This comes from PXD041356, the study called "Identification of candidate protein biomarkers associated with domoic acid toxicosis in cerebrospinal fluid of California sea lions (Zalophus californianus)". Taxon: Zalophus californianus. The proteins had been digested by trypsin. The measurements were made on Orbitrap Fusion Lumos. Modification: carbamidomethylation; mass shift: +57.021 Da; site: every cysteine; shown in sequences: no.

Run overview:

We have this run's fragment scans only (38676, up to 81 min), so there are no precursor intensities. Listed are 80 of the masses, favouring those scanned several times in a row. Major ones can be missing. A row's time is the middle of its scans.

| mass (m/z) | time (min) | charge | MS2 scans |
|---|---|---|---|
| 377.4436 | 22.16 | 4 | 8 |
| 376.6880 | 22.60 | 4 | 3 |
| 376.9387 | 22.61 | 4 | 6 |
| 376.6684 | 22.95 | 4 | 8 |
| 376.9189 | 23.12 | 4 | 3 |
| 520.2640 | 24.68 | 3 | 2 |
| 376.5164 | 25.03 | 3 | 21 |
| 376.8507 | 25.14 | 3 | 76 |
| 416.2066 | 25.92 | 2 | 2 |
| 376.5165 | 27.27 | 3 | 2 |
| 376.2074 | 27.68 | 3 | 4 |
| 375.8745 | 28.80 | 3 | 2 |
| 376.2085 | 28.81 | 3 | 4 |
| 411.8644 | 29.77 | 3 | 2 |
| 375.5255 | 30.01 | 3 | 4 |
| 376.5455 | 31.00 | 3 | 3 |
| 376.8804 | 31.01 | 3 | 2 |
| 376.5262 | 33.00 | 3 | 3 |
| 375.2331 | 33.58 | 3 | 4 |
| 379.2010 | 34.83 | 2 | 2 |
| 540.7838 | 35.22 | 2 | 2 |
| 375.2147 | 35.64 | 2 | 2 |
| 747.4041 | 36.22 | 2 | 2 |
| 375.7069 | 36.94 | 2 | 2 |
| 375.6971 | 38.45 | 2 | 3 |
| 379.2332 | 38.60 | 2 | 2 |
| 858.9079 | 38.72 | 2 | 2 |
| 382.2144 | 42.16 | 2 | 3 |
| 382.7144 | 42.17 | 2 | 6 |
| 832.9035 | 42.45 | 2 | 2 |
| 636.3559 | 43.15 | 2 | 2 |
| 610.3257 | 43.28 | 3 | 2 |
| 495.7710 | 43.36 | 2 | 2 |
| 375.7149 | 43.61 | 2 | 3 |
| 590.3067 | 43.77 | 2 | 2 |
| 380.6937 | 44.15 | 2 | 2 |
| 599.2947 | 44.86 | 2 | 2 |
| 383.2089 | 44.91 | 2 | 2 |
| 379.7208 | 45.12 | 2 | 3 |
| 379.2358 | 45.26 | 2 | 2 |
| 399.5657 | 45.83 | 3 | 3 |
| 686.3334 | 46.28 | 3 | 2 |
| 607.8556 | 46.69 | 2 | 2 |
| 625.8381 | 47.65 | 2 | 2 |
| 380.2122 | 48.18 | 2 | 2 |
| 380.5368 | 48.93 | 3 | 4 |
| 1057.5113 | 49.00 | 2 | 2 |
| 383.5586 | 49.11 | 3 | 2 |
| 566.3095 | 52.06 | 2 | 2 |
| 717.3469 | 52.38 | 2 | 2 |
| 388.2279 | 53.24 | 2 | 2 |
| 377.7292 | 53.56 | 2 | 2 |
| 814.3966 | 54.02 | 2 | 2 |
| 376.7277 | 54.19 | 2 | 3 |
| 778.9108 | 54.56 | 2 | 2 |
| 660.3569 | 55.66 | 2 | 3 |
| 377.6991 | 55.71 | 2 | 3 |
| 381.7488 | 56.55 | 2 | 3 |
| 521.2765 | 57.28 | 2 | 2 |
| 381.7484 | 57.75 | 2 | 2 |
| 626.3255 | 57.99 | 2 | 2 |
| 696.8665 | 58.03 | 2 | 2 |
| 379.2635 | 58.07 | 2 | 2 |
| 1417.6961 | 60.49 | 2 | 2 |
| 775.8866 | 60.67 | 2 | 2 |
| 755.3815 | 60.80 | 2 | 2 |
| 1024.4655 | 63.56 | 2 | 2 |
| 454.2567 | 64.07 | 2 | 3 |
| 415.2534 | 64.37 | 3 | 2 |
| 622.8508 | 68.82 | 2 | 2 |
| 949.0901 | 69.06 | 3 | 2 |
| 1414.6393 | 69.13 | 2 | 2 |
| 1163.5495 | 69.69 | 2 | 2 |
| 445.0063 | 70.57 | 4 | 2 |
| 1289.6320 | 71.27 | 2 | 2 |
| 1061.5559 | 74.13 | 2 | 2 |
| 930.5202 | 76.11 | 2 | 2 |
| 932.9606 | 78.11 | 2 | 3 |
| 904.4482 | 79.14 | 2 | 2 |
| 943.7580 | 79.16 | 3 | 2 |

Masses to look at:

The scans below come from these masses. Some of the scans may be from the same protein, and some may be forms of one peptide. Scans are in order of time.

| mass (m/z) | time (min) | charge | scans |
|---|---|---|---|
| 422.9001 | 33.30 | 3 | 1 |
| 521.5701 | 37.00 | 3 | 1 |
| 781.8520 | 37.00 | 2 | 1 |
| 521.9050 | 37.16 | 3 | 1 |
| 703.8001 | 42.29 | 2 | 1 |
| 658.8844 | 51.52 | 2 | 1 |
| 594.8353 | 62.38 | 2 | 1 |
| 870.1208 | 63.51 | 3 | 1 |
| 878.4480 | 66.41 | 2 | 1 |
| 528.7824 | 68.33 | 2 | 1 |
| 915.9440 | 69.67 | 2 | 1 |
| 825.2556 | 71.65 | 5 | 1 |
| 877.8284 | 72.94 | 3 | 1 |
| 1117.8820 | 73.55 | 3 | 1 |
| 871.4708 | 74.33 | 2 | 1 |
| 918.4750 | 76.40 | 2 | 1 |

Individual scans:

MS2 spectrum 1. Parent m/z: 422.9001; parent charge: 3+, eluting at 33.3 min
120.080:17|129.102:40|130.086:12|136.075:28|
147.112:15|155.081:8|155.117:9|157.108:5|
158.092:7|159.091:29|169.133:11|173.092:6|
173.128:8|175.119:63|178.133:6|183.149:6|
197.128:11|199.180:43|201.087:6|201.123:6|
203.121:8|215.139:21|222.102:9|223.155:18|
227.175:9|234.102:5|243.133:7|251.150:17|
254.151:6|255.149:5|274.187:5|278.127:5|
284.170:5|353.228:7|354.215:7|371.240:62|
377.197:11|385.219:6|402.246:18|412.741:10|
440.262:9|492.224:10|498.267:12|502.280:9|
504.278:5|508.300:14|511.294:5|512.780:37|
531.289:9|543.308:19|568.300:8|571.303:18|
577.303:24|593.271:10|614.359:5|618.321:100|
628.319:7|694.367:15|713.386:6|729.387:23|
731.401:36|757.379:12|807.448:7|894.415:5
Best match: LEAELGRPPER
Reliability: firm
Protein: Myotubularin-related protein 5 isoform X1 (SBF1, A0A6J2DAQ3)
Interpreted peaks: y1-H2O+ (157.108); y1-NH3+ (158.092); y1+ (175.119); a2+ (215.139); b2+ (243.133); b7++ (385.219); y7++ (412.741); y4+ (498.267); y9++ (512.780); y10-H2O++ (568.300); y10++ (577.303); y6-NH3+ (694.367); y7-NH3+ (807.448)
Further peaks fit a co-eluting peptide: RPVSMWHPVR (3+, m/z 422.23): y2+ (274.187); b3+ (353.228); y3+ (371.240); b4+ (440.262); y4+ (508.300); b5+ (571.303); b6+ (757.379)

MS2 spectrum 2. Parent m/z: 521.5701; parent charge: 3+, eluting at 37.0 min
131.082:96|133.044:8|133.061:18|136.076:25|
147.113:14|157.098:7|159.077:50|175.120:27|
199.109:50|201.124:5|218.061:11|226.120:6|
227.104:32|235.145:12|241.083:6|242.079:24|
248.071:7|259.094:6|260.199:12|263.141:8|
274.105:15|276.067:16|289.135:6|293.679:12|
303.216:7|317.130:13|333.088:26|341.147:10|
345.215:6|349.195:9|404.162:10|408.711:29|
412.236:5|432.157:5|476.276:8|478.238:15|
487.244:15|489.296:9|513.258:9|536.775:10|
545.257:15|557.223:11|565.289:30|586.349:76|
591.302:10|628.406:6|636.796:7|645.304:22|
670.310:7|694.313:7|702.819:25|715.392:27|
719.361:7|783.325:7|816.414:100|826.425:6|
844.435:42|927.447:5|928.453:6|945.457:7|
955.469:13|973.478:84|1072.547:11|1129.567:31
Best match: SADCGVEEEPWKR
Reliability: firm
Protein: Amino acid transporter (SLC1A2, A0A6J2BVC8)
Interpreted peaks: a2+ (131.082); immonium C(cam) (133.044); internal GV (157.098); b2+ (159.077); y1+ (175.120); internal EP-CO (199.109); internal CG (218.061); internal EP (227.104); internal EE-H2O (241.083); internal DC-CO (248.071); internal EE (259.094); b3+ (274.105); internal DC (276.067); y4++ (293.679); y2+ (303.216); internal CGV (317.130); internal DCG (333.088); y5-H2O++ (349.195); internal PWK (412.236); internal DCGV (432.157); y7-H2O++ (478.238); y7++ (487.244); y3+ (489.296); y8++ (536.775); y9++ (565.289); y4+ (586.349); y10-NH3++ (636.796); y10++ (645.304); y11++ (702.819); y5+ (715.392); y6-H2O+ (826.425); y6+ (844.435); y7-H2O+ (955.469); y7+ (973.478); y8+ (1072.547); y9+ (1129.567)

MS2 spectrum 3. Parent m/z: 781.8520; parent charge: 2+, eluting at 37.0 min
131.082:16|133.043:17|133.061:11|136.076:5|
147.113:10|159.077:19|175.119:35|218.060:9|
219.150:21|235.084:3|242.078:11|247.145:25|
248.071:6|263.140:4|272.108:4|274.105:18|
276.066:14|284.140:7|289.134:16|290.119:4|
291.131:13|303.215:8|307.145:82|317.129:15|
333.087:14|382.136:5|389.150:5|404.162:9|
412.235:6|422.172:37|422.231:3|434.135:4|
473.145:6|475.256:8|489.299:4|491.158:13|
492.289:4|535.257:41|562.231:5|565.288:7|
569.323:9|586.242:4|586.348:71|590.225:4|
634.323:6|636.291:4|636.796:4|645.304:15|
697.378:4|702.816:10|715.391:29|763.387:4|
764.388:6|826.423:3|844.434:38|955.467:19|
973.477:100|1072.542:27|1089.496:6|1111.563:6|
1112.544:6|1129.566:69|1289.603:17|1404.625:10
The same neutral mass as scan 2, in a different charge state and at about the same time. Shared peaks include that scan's y5+, y6+, y7+, y8+, y9+, y9++, y10++ and y11++.
Best match: SADCGVEEEPWKR
Reliability: firm
Protein: Amino acid transporter (SLC1A2, A0A6J2BVC8)
Interpreted peaks: a2+ (131.082); immonium C(cam) (133.043); b2+ (159.077); y1+ (175.119); internal CG (218.060); internal DC-CO (248.071); b3+ (274.105); internal DC (276.066); internal PW (284.140); y2+ (303.215); internal CGV (317.129); internal DCG (333.087); internal PWK (412.235); b4+ (434.135); b5-H2O+ (473.145); y3+ (489.299); b5+ (491.158); a6+ (562.231); y9++ (565.288); y4-NH3+ (569.323); y4+ (586.348); b6+ (590.225); y10++ (645.304); y5-H2O+ (697.378); y11++ (702.816); y5+ (715.391); y6-H2O+ (826.423); y6+ (844.434); y7-H2O+ (955.467); y7+ (973.477); y8+ (1072.542); y9-H2O+ (1111.563); y9-NH3+ (1112.544); y9+ (1129.566); y10+ (1289.603); y11+ (1404.625)

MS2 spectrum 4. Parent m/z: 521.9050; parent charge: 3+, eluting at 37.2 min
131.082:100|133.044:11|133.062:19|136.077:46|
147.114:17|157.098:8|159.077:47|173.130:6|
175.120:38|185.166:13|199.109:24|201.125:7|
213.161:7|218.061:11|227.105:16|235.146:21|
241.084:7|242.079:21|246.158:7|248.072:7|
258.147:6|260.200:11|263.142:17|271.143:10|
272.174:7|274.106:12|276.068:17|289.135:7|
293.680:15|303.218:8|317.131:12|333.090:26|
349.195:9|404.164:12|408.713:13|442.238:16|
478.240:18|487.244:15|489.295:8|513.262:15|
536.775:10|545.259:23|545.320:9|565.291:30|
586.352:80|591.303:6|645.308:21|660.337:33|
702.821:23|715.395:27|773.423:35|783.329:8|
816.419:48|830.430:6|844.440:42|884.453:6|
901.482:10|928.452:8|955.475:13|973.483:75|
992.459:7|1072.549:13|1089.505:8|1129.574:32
Best match: SADCGVEEEPWKR at M+1
Reliability: firm
Protein: Amino acid transporter (SLC1A2, A0A6J2BVC8)
Interpreted peaks: a2+ (131.082); immonium C(cam) (133.044); internal GV (157.098); b2+ (159.077); y1+ (175.120); internal EP-CO (199.109); internal CG (218.061); internal EP (227.105); internal DC-CO (248.072); b3+ (274.106); internal DC (276.068); y4++ (293.680); y2+ (303.218); internal CGV (317.131); internal DCG (333.090); y5-H2O++ (349.195); y7-H2O++ (478.240); y7++ (487.244); y3+ (489.295); y8++ (536.775); y9++ (565.291); y4+ (586.352); y10++ (645.308); y11++ (702.821); y5+ (715.395); y6+ (844.440); y7-H2O+ (955.475); y7+ (973.483); y8+ (1072.549); y9+ (1129.574)

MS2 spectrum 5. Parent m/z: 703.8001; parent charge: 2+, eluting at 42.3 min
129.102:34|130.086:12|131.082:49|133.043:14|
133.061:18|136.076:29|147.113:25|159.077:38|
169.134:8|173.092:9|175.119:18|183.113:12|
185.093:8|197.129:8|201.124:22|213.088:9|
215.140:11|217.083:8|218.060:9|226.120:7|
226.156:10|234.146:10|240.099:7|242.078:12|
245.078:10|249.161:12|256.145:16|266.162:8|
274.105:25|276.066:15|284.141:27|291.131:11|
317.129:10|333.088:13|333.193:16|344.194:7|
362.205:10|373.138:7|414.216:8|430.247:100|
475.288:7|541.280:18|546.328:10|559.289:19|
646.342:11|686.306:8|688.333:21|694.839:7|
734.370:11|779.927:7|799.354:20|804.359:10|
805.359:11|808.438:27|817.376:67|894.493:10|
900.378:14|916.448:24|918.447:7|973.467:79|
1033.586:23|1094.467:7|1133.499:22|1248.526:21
Against scan 2, the neutral mass is about 156.10 Da lighter. The peaks in common include that scan's b2+ and b3+. Moved by the same mass: that scan's y2+ to 147.113 (y1+ here), y3+ to 333.193 (y2+ here), y4+ to 430.247 (y3+ here), y5+ to 559.289 (y4+ here), y6+ to 688.333 (y5+ here).
Best match: SADCGVEEEPWK
Reliability: firm
Protein: Amino acid transporter (SLC1A2, A0A6J2BVC8)
Interpreted peaks: y1-H2O+ (129.102); y1-NH3+ (130.086); a2+ (131.082); immonium C(cam) (133.043); y1+ (147.113); b2+ (159.077); internal CG (218.060); internal PW-CO (256.145); b3+ (274.105); internal DC (276.066); internal PW (284.141); internal CGV (317.129); internal DCG (333.088); y2+ (333.193); y3+ (430.247); y4-H2O+ (541.280); y4+ (559.289); y5+ (688.333); y6+ (817.376); y7+ (916.448); y8+ (973.467); y9+ (1133.499); y10+ (1248.526)

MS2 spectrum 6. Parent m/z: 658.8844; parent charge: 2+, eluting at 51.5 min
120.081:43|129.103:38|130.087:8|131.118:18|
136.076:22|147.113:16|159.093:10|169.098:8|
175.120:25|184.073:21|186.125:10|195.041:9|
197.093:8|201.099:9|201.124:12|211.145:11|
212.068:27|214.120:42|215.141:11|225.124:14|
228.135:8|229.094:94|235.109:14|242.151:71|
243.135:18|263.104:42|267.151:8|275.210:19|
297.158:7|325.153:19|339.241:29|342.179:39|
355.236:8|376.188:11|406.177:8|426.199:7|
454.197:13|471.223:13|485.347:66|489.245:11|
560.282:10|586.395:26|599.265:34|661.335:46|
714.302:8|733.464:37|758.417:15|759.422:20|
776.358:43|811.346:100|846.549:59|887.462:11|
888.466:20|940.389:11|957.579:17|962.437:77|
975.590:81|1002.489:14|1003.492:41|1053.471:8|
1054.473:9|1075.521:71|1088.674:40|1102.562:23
Best match: NNLELFTPLKK
Reliability: firm
Protein: Vitamin K-dependent protein S (PROS1, A0A6J2CBQ4)
Interpreted peaks: immonium F (120.081); y1-H2O+ (129.103); y1-NH3+ (130.087); y1+ (147.113); a2+ (201.099); b2-NH3+ (212.068); b2+ (229.094); y2+ (275.210); b3-NH3+ (325.153); internal PLK (339.241); b3+ (342.179); b4-NH3+ (454.197); b4+ (471.223); y4+ (485.347); y5+ (586.395); y6+ (733.464); y7+ (846.549); y8-H2O+ (957.579); y8+ (975.590); y9+ (1088.674)
Further peaks fit a co-eluting peptide: LQIWDTAGQER (2+, m/z 658.84): y1+ (175.120); b2+ (242.151); b3+ (355.236); y4+ (489.245); y5+ (560.282); y7+ (776.358); y8+ (962.437); y9+ (1075.521)

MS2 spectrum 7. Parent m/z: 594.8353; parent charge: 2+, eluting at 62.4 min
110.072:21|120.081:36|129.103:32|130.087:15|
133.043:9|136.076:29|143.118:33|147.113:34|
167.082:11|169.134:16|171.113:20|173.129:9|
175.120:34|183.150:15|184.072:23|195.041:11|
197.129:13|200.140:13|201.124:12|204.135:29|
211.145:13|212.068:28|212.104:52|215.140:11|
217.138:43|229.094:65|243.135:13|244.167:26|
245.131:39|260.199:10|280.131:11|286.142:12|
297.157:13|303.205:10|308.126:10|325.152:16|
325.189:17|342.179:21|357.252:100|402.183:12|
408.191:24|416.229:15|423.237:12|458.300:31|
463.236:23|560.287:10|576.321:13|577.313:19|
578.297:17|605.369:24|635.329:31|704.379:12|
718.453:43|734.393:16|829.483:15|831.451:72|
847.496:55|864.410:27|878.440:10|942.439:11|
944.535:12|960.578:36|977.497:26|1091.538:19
Compared with scan 6, this peptide measures about 128.10 Da lighter. Recurring here: that scan's b2+, b3+ and y1+. Shifted by that mass: that scan's y4+ to 357.252 (y3+ here), y5+ to 458.300 (y4+ here), y6+ to 605.369 (y5+ here), y7+ to 718.453 (y6+ here), y8+ to 847.496 (y7+ here).
Best match: NNLELFTPLK
Reliability: firm
Protein: Vitamin K-dependent protein S (PROS1, A0A6J2CBQ4)
Interpreted peaks: immonium F (120.081); y1-H2O+ (129.103); y1-NH3+ (130.087); y1+ (147.113); b2-NH3+ (212.068); b2+ (229.094); y2+ (260.199); b3-NH3+ (325.152); b3+ (342.179); y3+ (357.252); y4+ (458.300); y5+ (605.369); y6+ (718.453); y7-H2O+ (829.483); y7+ (847.496); y8+ (960.578)

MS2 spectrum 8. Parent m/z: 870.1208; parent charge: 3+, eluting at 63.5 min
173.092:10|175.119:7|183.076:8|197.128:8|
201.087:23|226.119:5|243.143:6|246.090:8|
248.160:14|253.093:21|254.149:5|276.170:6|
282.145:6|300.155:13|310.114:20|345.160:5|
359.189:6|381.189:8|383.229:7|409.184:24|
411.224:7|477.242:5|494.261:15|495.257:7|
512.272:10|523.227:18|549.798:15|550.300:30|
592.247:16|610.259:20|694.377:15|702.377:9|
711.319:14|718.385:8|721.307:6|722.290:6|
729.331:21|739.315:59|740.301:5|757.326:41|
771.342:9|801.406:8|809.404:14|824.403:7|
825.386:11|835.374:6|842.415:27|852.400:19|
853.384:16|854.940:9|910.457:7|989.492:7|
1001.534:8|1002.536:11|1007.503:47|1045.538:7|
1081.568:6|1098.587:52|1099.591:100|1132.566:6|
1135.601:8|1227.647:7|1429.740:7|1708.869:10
Best match: EAVMNINKPESLFKPTN[Deamidated]GFLETK
Reliability: good
Protein: Vitamin K-dependent protein S (PROS1, A0A6J2CBQ4)
Interpreted peaks: a2+ (173.092); b2-H2O+ (183.076); b2+ (201.087); y2+ (248.160); b3-H2O+ (282.145); b3+ (300.155); internal VMN (345.160); y3-H2O+ (359.189); y6+ (694.377); internal PESLFK (702.377); y7+ (809.404); y15++ (854.940); y8+ (910.457); y9-H2O+ (989.492); y9+ (1007.503); y10+ (1135.601); y15+ (1708.869)

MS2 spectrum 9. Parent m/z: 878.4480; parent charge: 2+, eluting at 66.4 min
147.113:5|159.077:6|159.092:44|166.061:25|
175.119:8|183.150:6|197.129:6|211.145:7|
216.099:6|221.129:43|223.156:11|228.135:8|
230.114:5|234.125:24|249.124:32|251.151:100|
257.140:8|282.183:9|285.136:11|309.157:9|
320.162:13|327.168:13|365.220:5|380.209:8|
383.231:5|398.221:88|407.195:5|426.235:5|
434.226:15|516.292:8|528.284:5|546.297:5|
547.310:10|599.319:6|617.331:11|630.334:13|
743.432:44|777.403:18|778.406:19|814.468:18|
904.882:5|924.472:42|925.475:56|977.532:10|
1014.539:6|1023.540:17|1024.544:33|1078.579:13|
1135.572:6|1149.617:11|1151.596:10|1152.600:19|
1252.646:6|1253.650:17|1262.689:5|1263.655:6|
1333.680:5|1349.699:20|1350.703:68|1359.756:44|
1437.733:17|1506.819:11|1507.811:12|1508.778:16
Best match: TFASPTQVFFNGANVR
Reliability: firm
Protein: ATP synthase F(1) complex subunit delta, mitochondrial (ATP5F1D, A0A6J2C843)
Interpreted peaks: y1+ (175.119); a2+ (221.129); b2+ (249.124); internal PTQ-H2O (309.157); b3+ (320.162); internal PTQ (327.168); b4+ (407.195); internal PTQV (426.235); y5+ (516.292); y6+ (630.334); y7+ (777.403); y8+ (924.472); y9+ (1023.540); y10+ (1151.596); y11+ (1252.646); y12+ (1349.699)

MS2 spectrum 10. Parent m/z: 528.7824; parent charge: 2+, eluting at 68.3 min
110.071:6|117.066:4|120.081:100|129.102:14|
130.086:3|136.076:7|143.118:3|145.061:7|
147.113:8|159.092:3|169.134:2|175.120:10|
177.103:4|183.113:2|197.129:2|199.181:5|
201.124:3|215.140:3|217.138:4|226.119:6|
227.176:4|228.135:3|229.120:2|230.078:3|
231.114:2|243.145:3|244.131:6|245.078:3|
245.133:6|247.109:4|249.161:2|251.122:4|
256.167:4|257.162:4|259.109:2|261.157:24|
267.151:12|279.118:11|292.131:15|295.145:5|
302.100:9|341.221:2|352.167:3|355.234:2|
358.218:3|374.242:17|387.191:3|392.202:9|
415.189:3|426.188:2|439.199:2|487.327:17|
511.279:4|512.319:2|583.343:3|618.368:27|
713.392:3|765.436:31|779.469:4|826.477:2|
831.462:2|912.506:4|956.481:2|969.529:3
Best match: SGFFMLLNK
Reliability: firm
Protein: Vitamin K-dependent protein S (PROS1, A0A6J2CBQ4)
Interpreted peaks: a2+ (117.066); immonium F (120.081); y1-H2O+ (129.102); y1-NH3+ (130.086); b2+ (145.061); y1+ (147.113); internal LL-CO (199.181); internal ML-CO (217.138); internal LL (227.176); internal LN (228.135); y2-H2O+ (243.145); y2-NH3+ (244.131); internal ML (245.133); internal FM-CO (251.122); y2+ (261.157); internal FF-CO (267.151); internal FM (279.118); b3+ (292.131); internal FF (295.145); internal LLN (341.221); internal GFF (352.167); internal MLL (358.218); y3+ (374.242); internal FML (392.202); internal FFM (426.188); b4+ (439.199); y4+ (487.327); y5+ (618.368); y6+ (765.436); y7+ (912.506); y8+ (969.529)

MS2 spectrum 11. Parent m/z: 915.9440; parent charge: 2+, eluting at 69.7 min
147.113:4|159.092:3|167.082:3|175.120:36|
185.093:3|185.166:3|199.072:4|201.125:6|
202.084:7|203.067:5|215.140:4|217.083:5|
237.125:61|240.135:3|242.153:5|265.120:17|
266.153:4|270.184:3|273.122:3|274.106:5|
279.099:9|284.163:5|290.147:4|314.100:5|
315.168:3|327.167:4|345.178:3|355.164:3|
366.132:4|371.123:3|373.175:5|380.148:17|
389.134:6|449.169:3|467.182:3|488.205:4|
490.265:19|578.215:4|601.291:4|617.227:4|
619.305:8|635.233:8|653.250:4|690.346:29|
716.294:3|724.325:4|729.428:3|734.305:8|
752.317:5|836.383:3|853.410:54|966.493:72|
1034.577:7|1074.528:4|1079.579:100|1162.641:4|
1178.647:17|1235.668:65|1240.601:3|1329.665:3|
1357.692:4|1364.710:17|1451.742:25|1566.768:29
Best match: TYDSEGVILYAESLDR
Reliability: firm
Protein: Vitamin K-dependent protein S (PROS1, A0A6J2CBQ4)
Interpreted peaks: y1+ (175.120); internal SE-H2O (199.072); internal SL (201.125); internal DS (203.067); internal SE (217.083); a2+ (237.125); b2+ (265.120); internal GVI (270.184); y2-NH3+ (273.122); internal SEG (274.106); internal YD (279.099); y2+ (290.147); internal YDS (366.132); internal SEGV (373.175); b3+ (380.148); internal DSEG (389.134); b4-H2O+ (449.169); b4+ (467.182); y4+ (490.265); b5-H2O+ (578.215); y5-H2O+ (601.291); y5+ (619.305); b6-H2O+ (635.233); b6+ (653.250); y6+ (690.346); b7-H2O+ (734.305); b7+ (752.317); y7-NH3+ (836.383); y7+ (853.410); y8+ (966.493); y9+ (1079.579); y10+ (1178.647); y11+ (1235.668); y12+ (1364.710); y13+ (1451.742); y14+ (1566.768)

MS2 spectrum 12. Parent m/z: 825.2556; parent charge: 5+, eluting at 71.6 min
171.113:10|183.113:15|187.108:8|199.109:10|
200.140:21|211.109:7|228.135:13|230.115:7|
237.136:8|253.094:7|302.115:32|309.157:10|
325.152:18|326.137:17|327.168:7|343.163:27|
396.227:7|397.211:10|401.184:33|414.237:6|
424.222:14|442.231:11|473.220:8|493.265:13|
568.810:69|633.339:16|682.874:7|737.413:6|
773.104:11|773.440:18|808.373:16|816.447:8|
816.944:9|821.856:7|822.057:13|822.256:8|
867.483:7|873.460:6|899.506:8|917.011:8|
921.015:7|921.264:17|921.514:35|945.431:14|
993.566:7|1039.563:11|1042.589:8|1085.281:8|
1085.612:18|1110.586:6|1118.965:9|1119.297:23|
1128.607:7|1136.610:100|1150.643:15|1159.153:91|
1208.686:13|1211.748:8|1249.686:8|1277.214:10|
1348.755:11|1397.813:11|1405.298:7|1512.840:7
Best match: QVDVPTQTGAFGILAAHVPTLQVLRPGLVVVHAEDGTTSK
Reliability: good
Protein: ATP synthase F(1) complex subunit delta, mitochondrial (ATP5F1D, A0A6J2C843)
Interpreted peaks: a2+ (200.140); b2-NH3+ (211.109); b2+ (228.135); internal TGA (230.115); internal PTQ-H2O (309.157); b3-H2O+ (325.152); b3-NH3+ (326.137); internal PTQ (327.168); b3+ (343.163); a4+ (414.237); b4-H2O+ (424.222); b4+ (442.231); y9++ (473.220); y5+ (493.265); y22+++ (773.104); y22+++ 13C (773.440); y8+ (808.373); prec-NH3^5 (821.856); prec-NH3^5 13C (822.057); prec-NH3^5 13C2 (822.256); y9+ (945.431); y29+++ (993.566); y30+++ (1042.589); y32+++ (1085.281); y32+++ 13C (1085.612); y33+++ (1118.965); y33+++ 13C (1119.297); y22-NH3++ (1150.643); y22++ (1159.153); y23++ (1208.686); y24++ (1277.214)

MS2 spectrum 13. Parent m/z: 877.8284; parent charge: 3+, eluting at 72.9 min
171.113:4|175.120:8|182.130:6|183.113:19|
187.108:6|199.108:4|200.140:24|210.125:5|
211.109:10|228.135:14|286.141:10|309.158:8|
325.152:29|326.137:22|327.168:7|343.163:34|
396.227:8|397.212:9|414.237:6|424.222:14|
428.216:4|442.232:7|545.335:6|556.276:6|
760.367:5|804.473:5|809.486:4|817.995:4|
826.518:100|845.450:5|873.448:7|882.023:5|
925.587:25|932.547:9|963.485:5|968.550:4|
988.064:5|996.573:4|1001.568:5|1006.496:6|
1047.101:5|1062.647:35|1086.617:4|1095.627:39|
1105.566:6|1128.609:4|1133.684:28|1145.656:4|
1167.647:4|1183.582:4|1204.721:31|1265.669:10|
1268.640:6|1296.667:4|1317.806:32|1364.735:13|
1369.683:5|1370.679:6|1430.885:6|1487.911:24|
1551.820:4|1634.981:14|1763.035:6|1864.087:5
Relative to scan 12, this peptide measures about 1490.78 Da lighter. Shared peaks include that scan's b2+, b3+ and b4+.
Best match: QVDVPTQTGAFGILAAHVPTLQVLR
Reliability: firm
Protein: ATP synthase F(1) complex subunit delta, mitochondrial (ATP5F1D, A0A6J2C843)
Interpreted peaks: internal GI (171.113); y1+ (175.120); internal PT (199.108); a2+ (200.140); b2-H2O+ (210.125); b2-NH3+ (211.109); b2+ (228.135); internal PTQ-H2O (309.158); b3-H2O+ (325.152); b3-NH3+ (326.137); internal PTQ (327.168); b3+ (343.163); a4+ (414.237); b4-H2O+ (424.222); internal PTQT (428.216); b4+ (442.232); internal PTQTGA (556.276); y7-NH3+ (809.486); y15++ (817.995); y7+ (826.518); y17++ (882.023); y8+ (925.587); y18++ (932.547); y19-NH3++ (988.064); y19++ (996.573); y20++ (1047.101); y9+ (1062.647); y21-H2O++ (1086.617); y21++ (1095.627); y10+ (1133.684); b12-H2O+ (1183.582); y11+ (1204.721); b13-H2O+ (1296.667); y12+ (1317.806); y13+ (1430.885); y14+ (1487.911); b16-H2O+ (1551.820); y15+ (1634.981); y17+ (1763.035); y18+ (1864.087)

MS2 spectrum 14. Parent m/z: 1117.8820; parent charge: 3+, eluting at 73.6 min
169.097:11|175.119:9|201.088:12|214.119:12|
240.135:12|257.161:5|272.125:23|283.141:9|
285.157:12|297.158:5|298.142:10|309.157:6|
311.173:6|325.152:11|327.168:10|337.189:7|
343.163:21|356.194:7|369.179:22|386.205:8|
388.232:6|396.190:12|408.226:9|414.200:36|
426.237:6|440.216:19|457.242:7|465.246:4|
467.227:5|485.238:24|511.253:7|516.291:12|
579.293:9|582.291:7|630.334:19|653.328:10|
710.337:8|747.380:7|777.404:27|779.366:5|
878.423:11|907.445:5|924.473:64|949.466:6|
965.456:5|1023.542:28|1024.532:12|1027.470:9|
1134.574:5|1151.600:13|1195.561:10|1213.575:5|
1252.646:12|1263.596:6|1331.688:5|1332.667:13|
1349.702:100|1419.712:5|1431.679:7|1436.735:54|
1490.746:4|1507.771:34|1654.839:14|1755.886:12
Compared with scan 9, the neutral mass is about 1595.74 Da heavier. Recurring here: scan 9's y5+, y6+, y7+, y8+, y9+, y10+, y11+ and y12+.
Best match: AEAAAAPAPAAGPGQMSFTFASPTQVFFNGANVR
Reliability: firm
Protein: ATP synthase F(1) complex subunit delta, mitochondrial (ATP5F1D, A0A6J2C843)
Interpreted peaks: internal AP (169.097); y1+ (175.119); b2+ (201.088); internal NV (214.119); internal AAP (240.135); y2-NH3+ (257.161); b3+ (272.125); internal PGQ (283.141); internal ANV (285.157); internal PAAG (297.158); internal PTQ-H2O (309.157); internal AAAP (311.173); b4-H2O+ (325.152); internal PTQ (327.168); internal APAP (337.189); b4+ (343.163); a5+ (386.205); y3+ (388.232); b5-H2O+ (396.190); internal PAPAA (408.226); b5+ (414.200); internal PTQV (426.237); a6+ (457.242); internal PAPAAG (465.246); b6-H2O+ (467.227); b6+ (485.238); y5+ (516.291); b7+ (582.291); y6+ (630.334); b8+ (653.328); y7+ (777.404); y8-NH3+ (907.445); y8+ (924.473); y9+ (1023.542); y10-NH3+ (1134.574); y10+ (1151.600); y11+ (1252.646); y12-H2O+ (1331.688); y12-NH3+ (1332.667); y12+ (1349.702); y13-NH3+ (1419.712); b17-H2O+ (1431.679); y13+ (1436.735); y14-NH3+ (1490.746); y14+ (1507.771); y15+ (1654.839); y16+ (1755.886)

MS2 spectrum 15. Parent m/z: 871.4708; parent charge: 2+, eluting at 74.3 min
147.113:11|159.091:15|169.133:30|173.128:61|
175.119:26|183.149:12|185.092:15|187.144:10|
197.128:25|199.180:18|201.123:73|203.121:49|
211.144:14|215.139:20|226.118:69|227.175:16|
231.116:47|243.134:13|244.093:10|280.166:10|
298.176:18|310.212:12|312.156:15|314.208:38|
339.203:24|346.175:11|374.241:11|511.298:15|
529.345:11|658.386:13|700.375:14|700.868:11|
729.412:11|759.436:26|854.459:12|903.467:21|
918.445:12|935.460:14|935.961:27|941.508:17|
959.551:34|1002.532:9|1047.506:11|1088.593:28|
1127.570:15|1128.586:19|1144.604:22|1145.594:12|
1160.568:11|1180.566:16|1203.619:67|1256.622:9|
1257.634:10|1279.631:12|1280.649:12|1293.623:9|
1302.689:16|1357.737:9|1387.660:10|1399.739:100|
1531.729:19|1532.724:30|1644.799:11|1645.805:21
Best match: LLLEQAADEIWEAIK
Reliability: speculative
Interpreted peaks: y1+ (147.113); immonium W (159.091); a2+ (199.180); b2+ (227.175); y3-NH3+ (314.208); y6+ (759.436); b8+ (854.459); y10-H2O+ (1127.570); y10+ (1145.594); y11-NH3+ (1256.622); y11-NH3+ 13C (1257.634)

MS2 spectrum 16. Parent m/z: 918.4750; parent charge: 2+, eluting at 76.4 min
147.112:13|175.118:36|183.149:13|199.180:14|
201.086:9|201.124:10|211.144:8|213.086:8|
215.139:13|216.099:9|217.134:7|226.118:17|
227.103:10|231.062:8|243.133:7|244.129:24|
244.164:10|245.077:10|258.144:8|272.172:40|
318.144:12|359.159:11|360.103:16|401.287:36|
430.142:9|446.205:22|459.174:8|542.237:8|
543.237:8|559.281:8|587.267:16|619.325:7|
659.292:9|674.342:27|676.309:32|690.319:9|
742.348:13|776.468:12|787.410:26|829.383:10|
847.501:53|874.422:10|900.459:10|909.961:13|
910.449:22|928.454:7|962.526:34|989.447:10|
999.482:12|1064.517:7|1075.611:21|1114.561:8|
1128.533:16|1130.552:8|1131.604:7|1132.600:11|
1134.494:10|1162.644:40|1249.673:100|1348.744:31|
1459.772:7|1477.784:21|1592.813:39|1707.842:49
Best match: KN[Deamidated]DEVSSLDAFLDLIR
Reliability: firm
Protein: Amino acid transporter (SLC1A2, A0A6J2BVC8)
Interpreted peaks: y1+ (175.118); internal SL (201.124); b2-H2O+ (226.118); b2-NH3+ (227.103); internal N[Deamidated]D (231.062); b2+ (244.129); internal DE (245.077); b3+ (359.159); internal N[Deamidated]DE (360.103); y3+ (401.287); internal N[Deamidated]DEV (459.174); b5+ (587.267); y6+ (776.468); y7+ (847.501); b8+ (874.422); prec-NH3++ (909.961); y8+ (962.526); b9+ (989.447); y9+ (1075.611); y10+ (1162.644); y11+ (1249.673); y12+ (1348.744); y13-H2O+ (1459.772); y13+ (1477.784); y14+ (1592.813); y15+ (1707.842)

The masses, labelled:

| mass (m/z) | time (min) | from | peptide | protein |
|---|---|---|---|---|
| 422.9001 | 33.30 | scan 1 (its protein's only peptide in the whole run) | LEAELGRPPER | SBF1 (rests on one peptide) |
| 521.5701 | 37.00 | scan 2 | SADCGVEEEPWKR | SLC1A2 |
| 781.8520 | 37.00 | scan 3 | SADCGVEEEPWKR | SLC1A2 |
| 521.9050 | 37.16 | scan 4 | SADCGVEEEPWKR at M+1 | SLC1A2 |
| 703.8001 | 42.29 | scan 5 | SADCGVEEEPWK | SLC1A2 |
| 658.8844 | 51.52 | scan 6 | NNLELFTPLKK | PROS1 |
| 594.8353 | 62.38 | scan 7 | NNLELFTPLK | PROS1 |
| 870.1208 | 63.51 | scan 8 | EAVMNINKPESLFKPTN[Deamidated]GFLETK | PROS1 |
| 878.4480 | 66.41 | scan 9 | TFASPTQVFFNGANVR | ATP5F1D |
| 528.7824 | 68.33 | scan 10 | SGFFMLLNK | PROS1 |
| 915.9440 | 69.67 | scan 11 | TYDSEGVILYAESLDR | PROS1 |
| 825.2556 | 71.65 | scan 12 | QVDVPTQTGAFGILAAHVPTLQVLRPGLVVVHAEDGTTSK | ATP5F1D |
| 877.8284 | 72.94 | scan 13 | QVDVPTQTGAFGILAAHVPTLQVLR | ATP5F1D |
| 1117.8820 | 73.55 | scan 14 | AEAAAAPAPAAGPGQMSFTFASPTQVFFNGANVR | ATP5F1D |
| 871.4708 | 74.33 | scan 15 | LLLEQAADEIWEAIK (only a guess) | - |
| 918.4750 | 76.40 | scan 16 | KN[Deamidated]DEVSSLDAFLDLIR | SLC1A2 |

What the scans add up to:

- Scans 2, 3, 4, 5 and 16: 3 peptides of Amino acid transporter (SLC1A2, A0A6J2BVC8). These scans cover residues 158-173 and 560-572 of its 574 residues.
- Scans 6, 7, 8, 10 and 11: 5 peptides of Vitamin K-dependent protein S (PROS1, A0A6J2CBQ4). These scans cover residues 188-196, 331-346, 402-424 and 581-591 of its 675 residues.
- Scans 9, 12, 13 and 14: 4 peptides of ATP synthase F(1) complex subunit delta, mitochondrial (ATP5F1D, A0A6J2C843). These scans cover residues 74-147 of its 219 residues.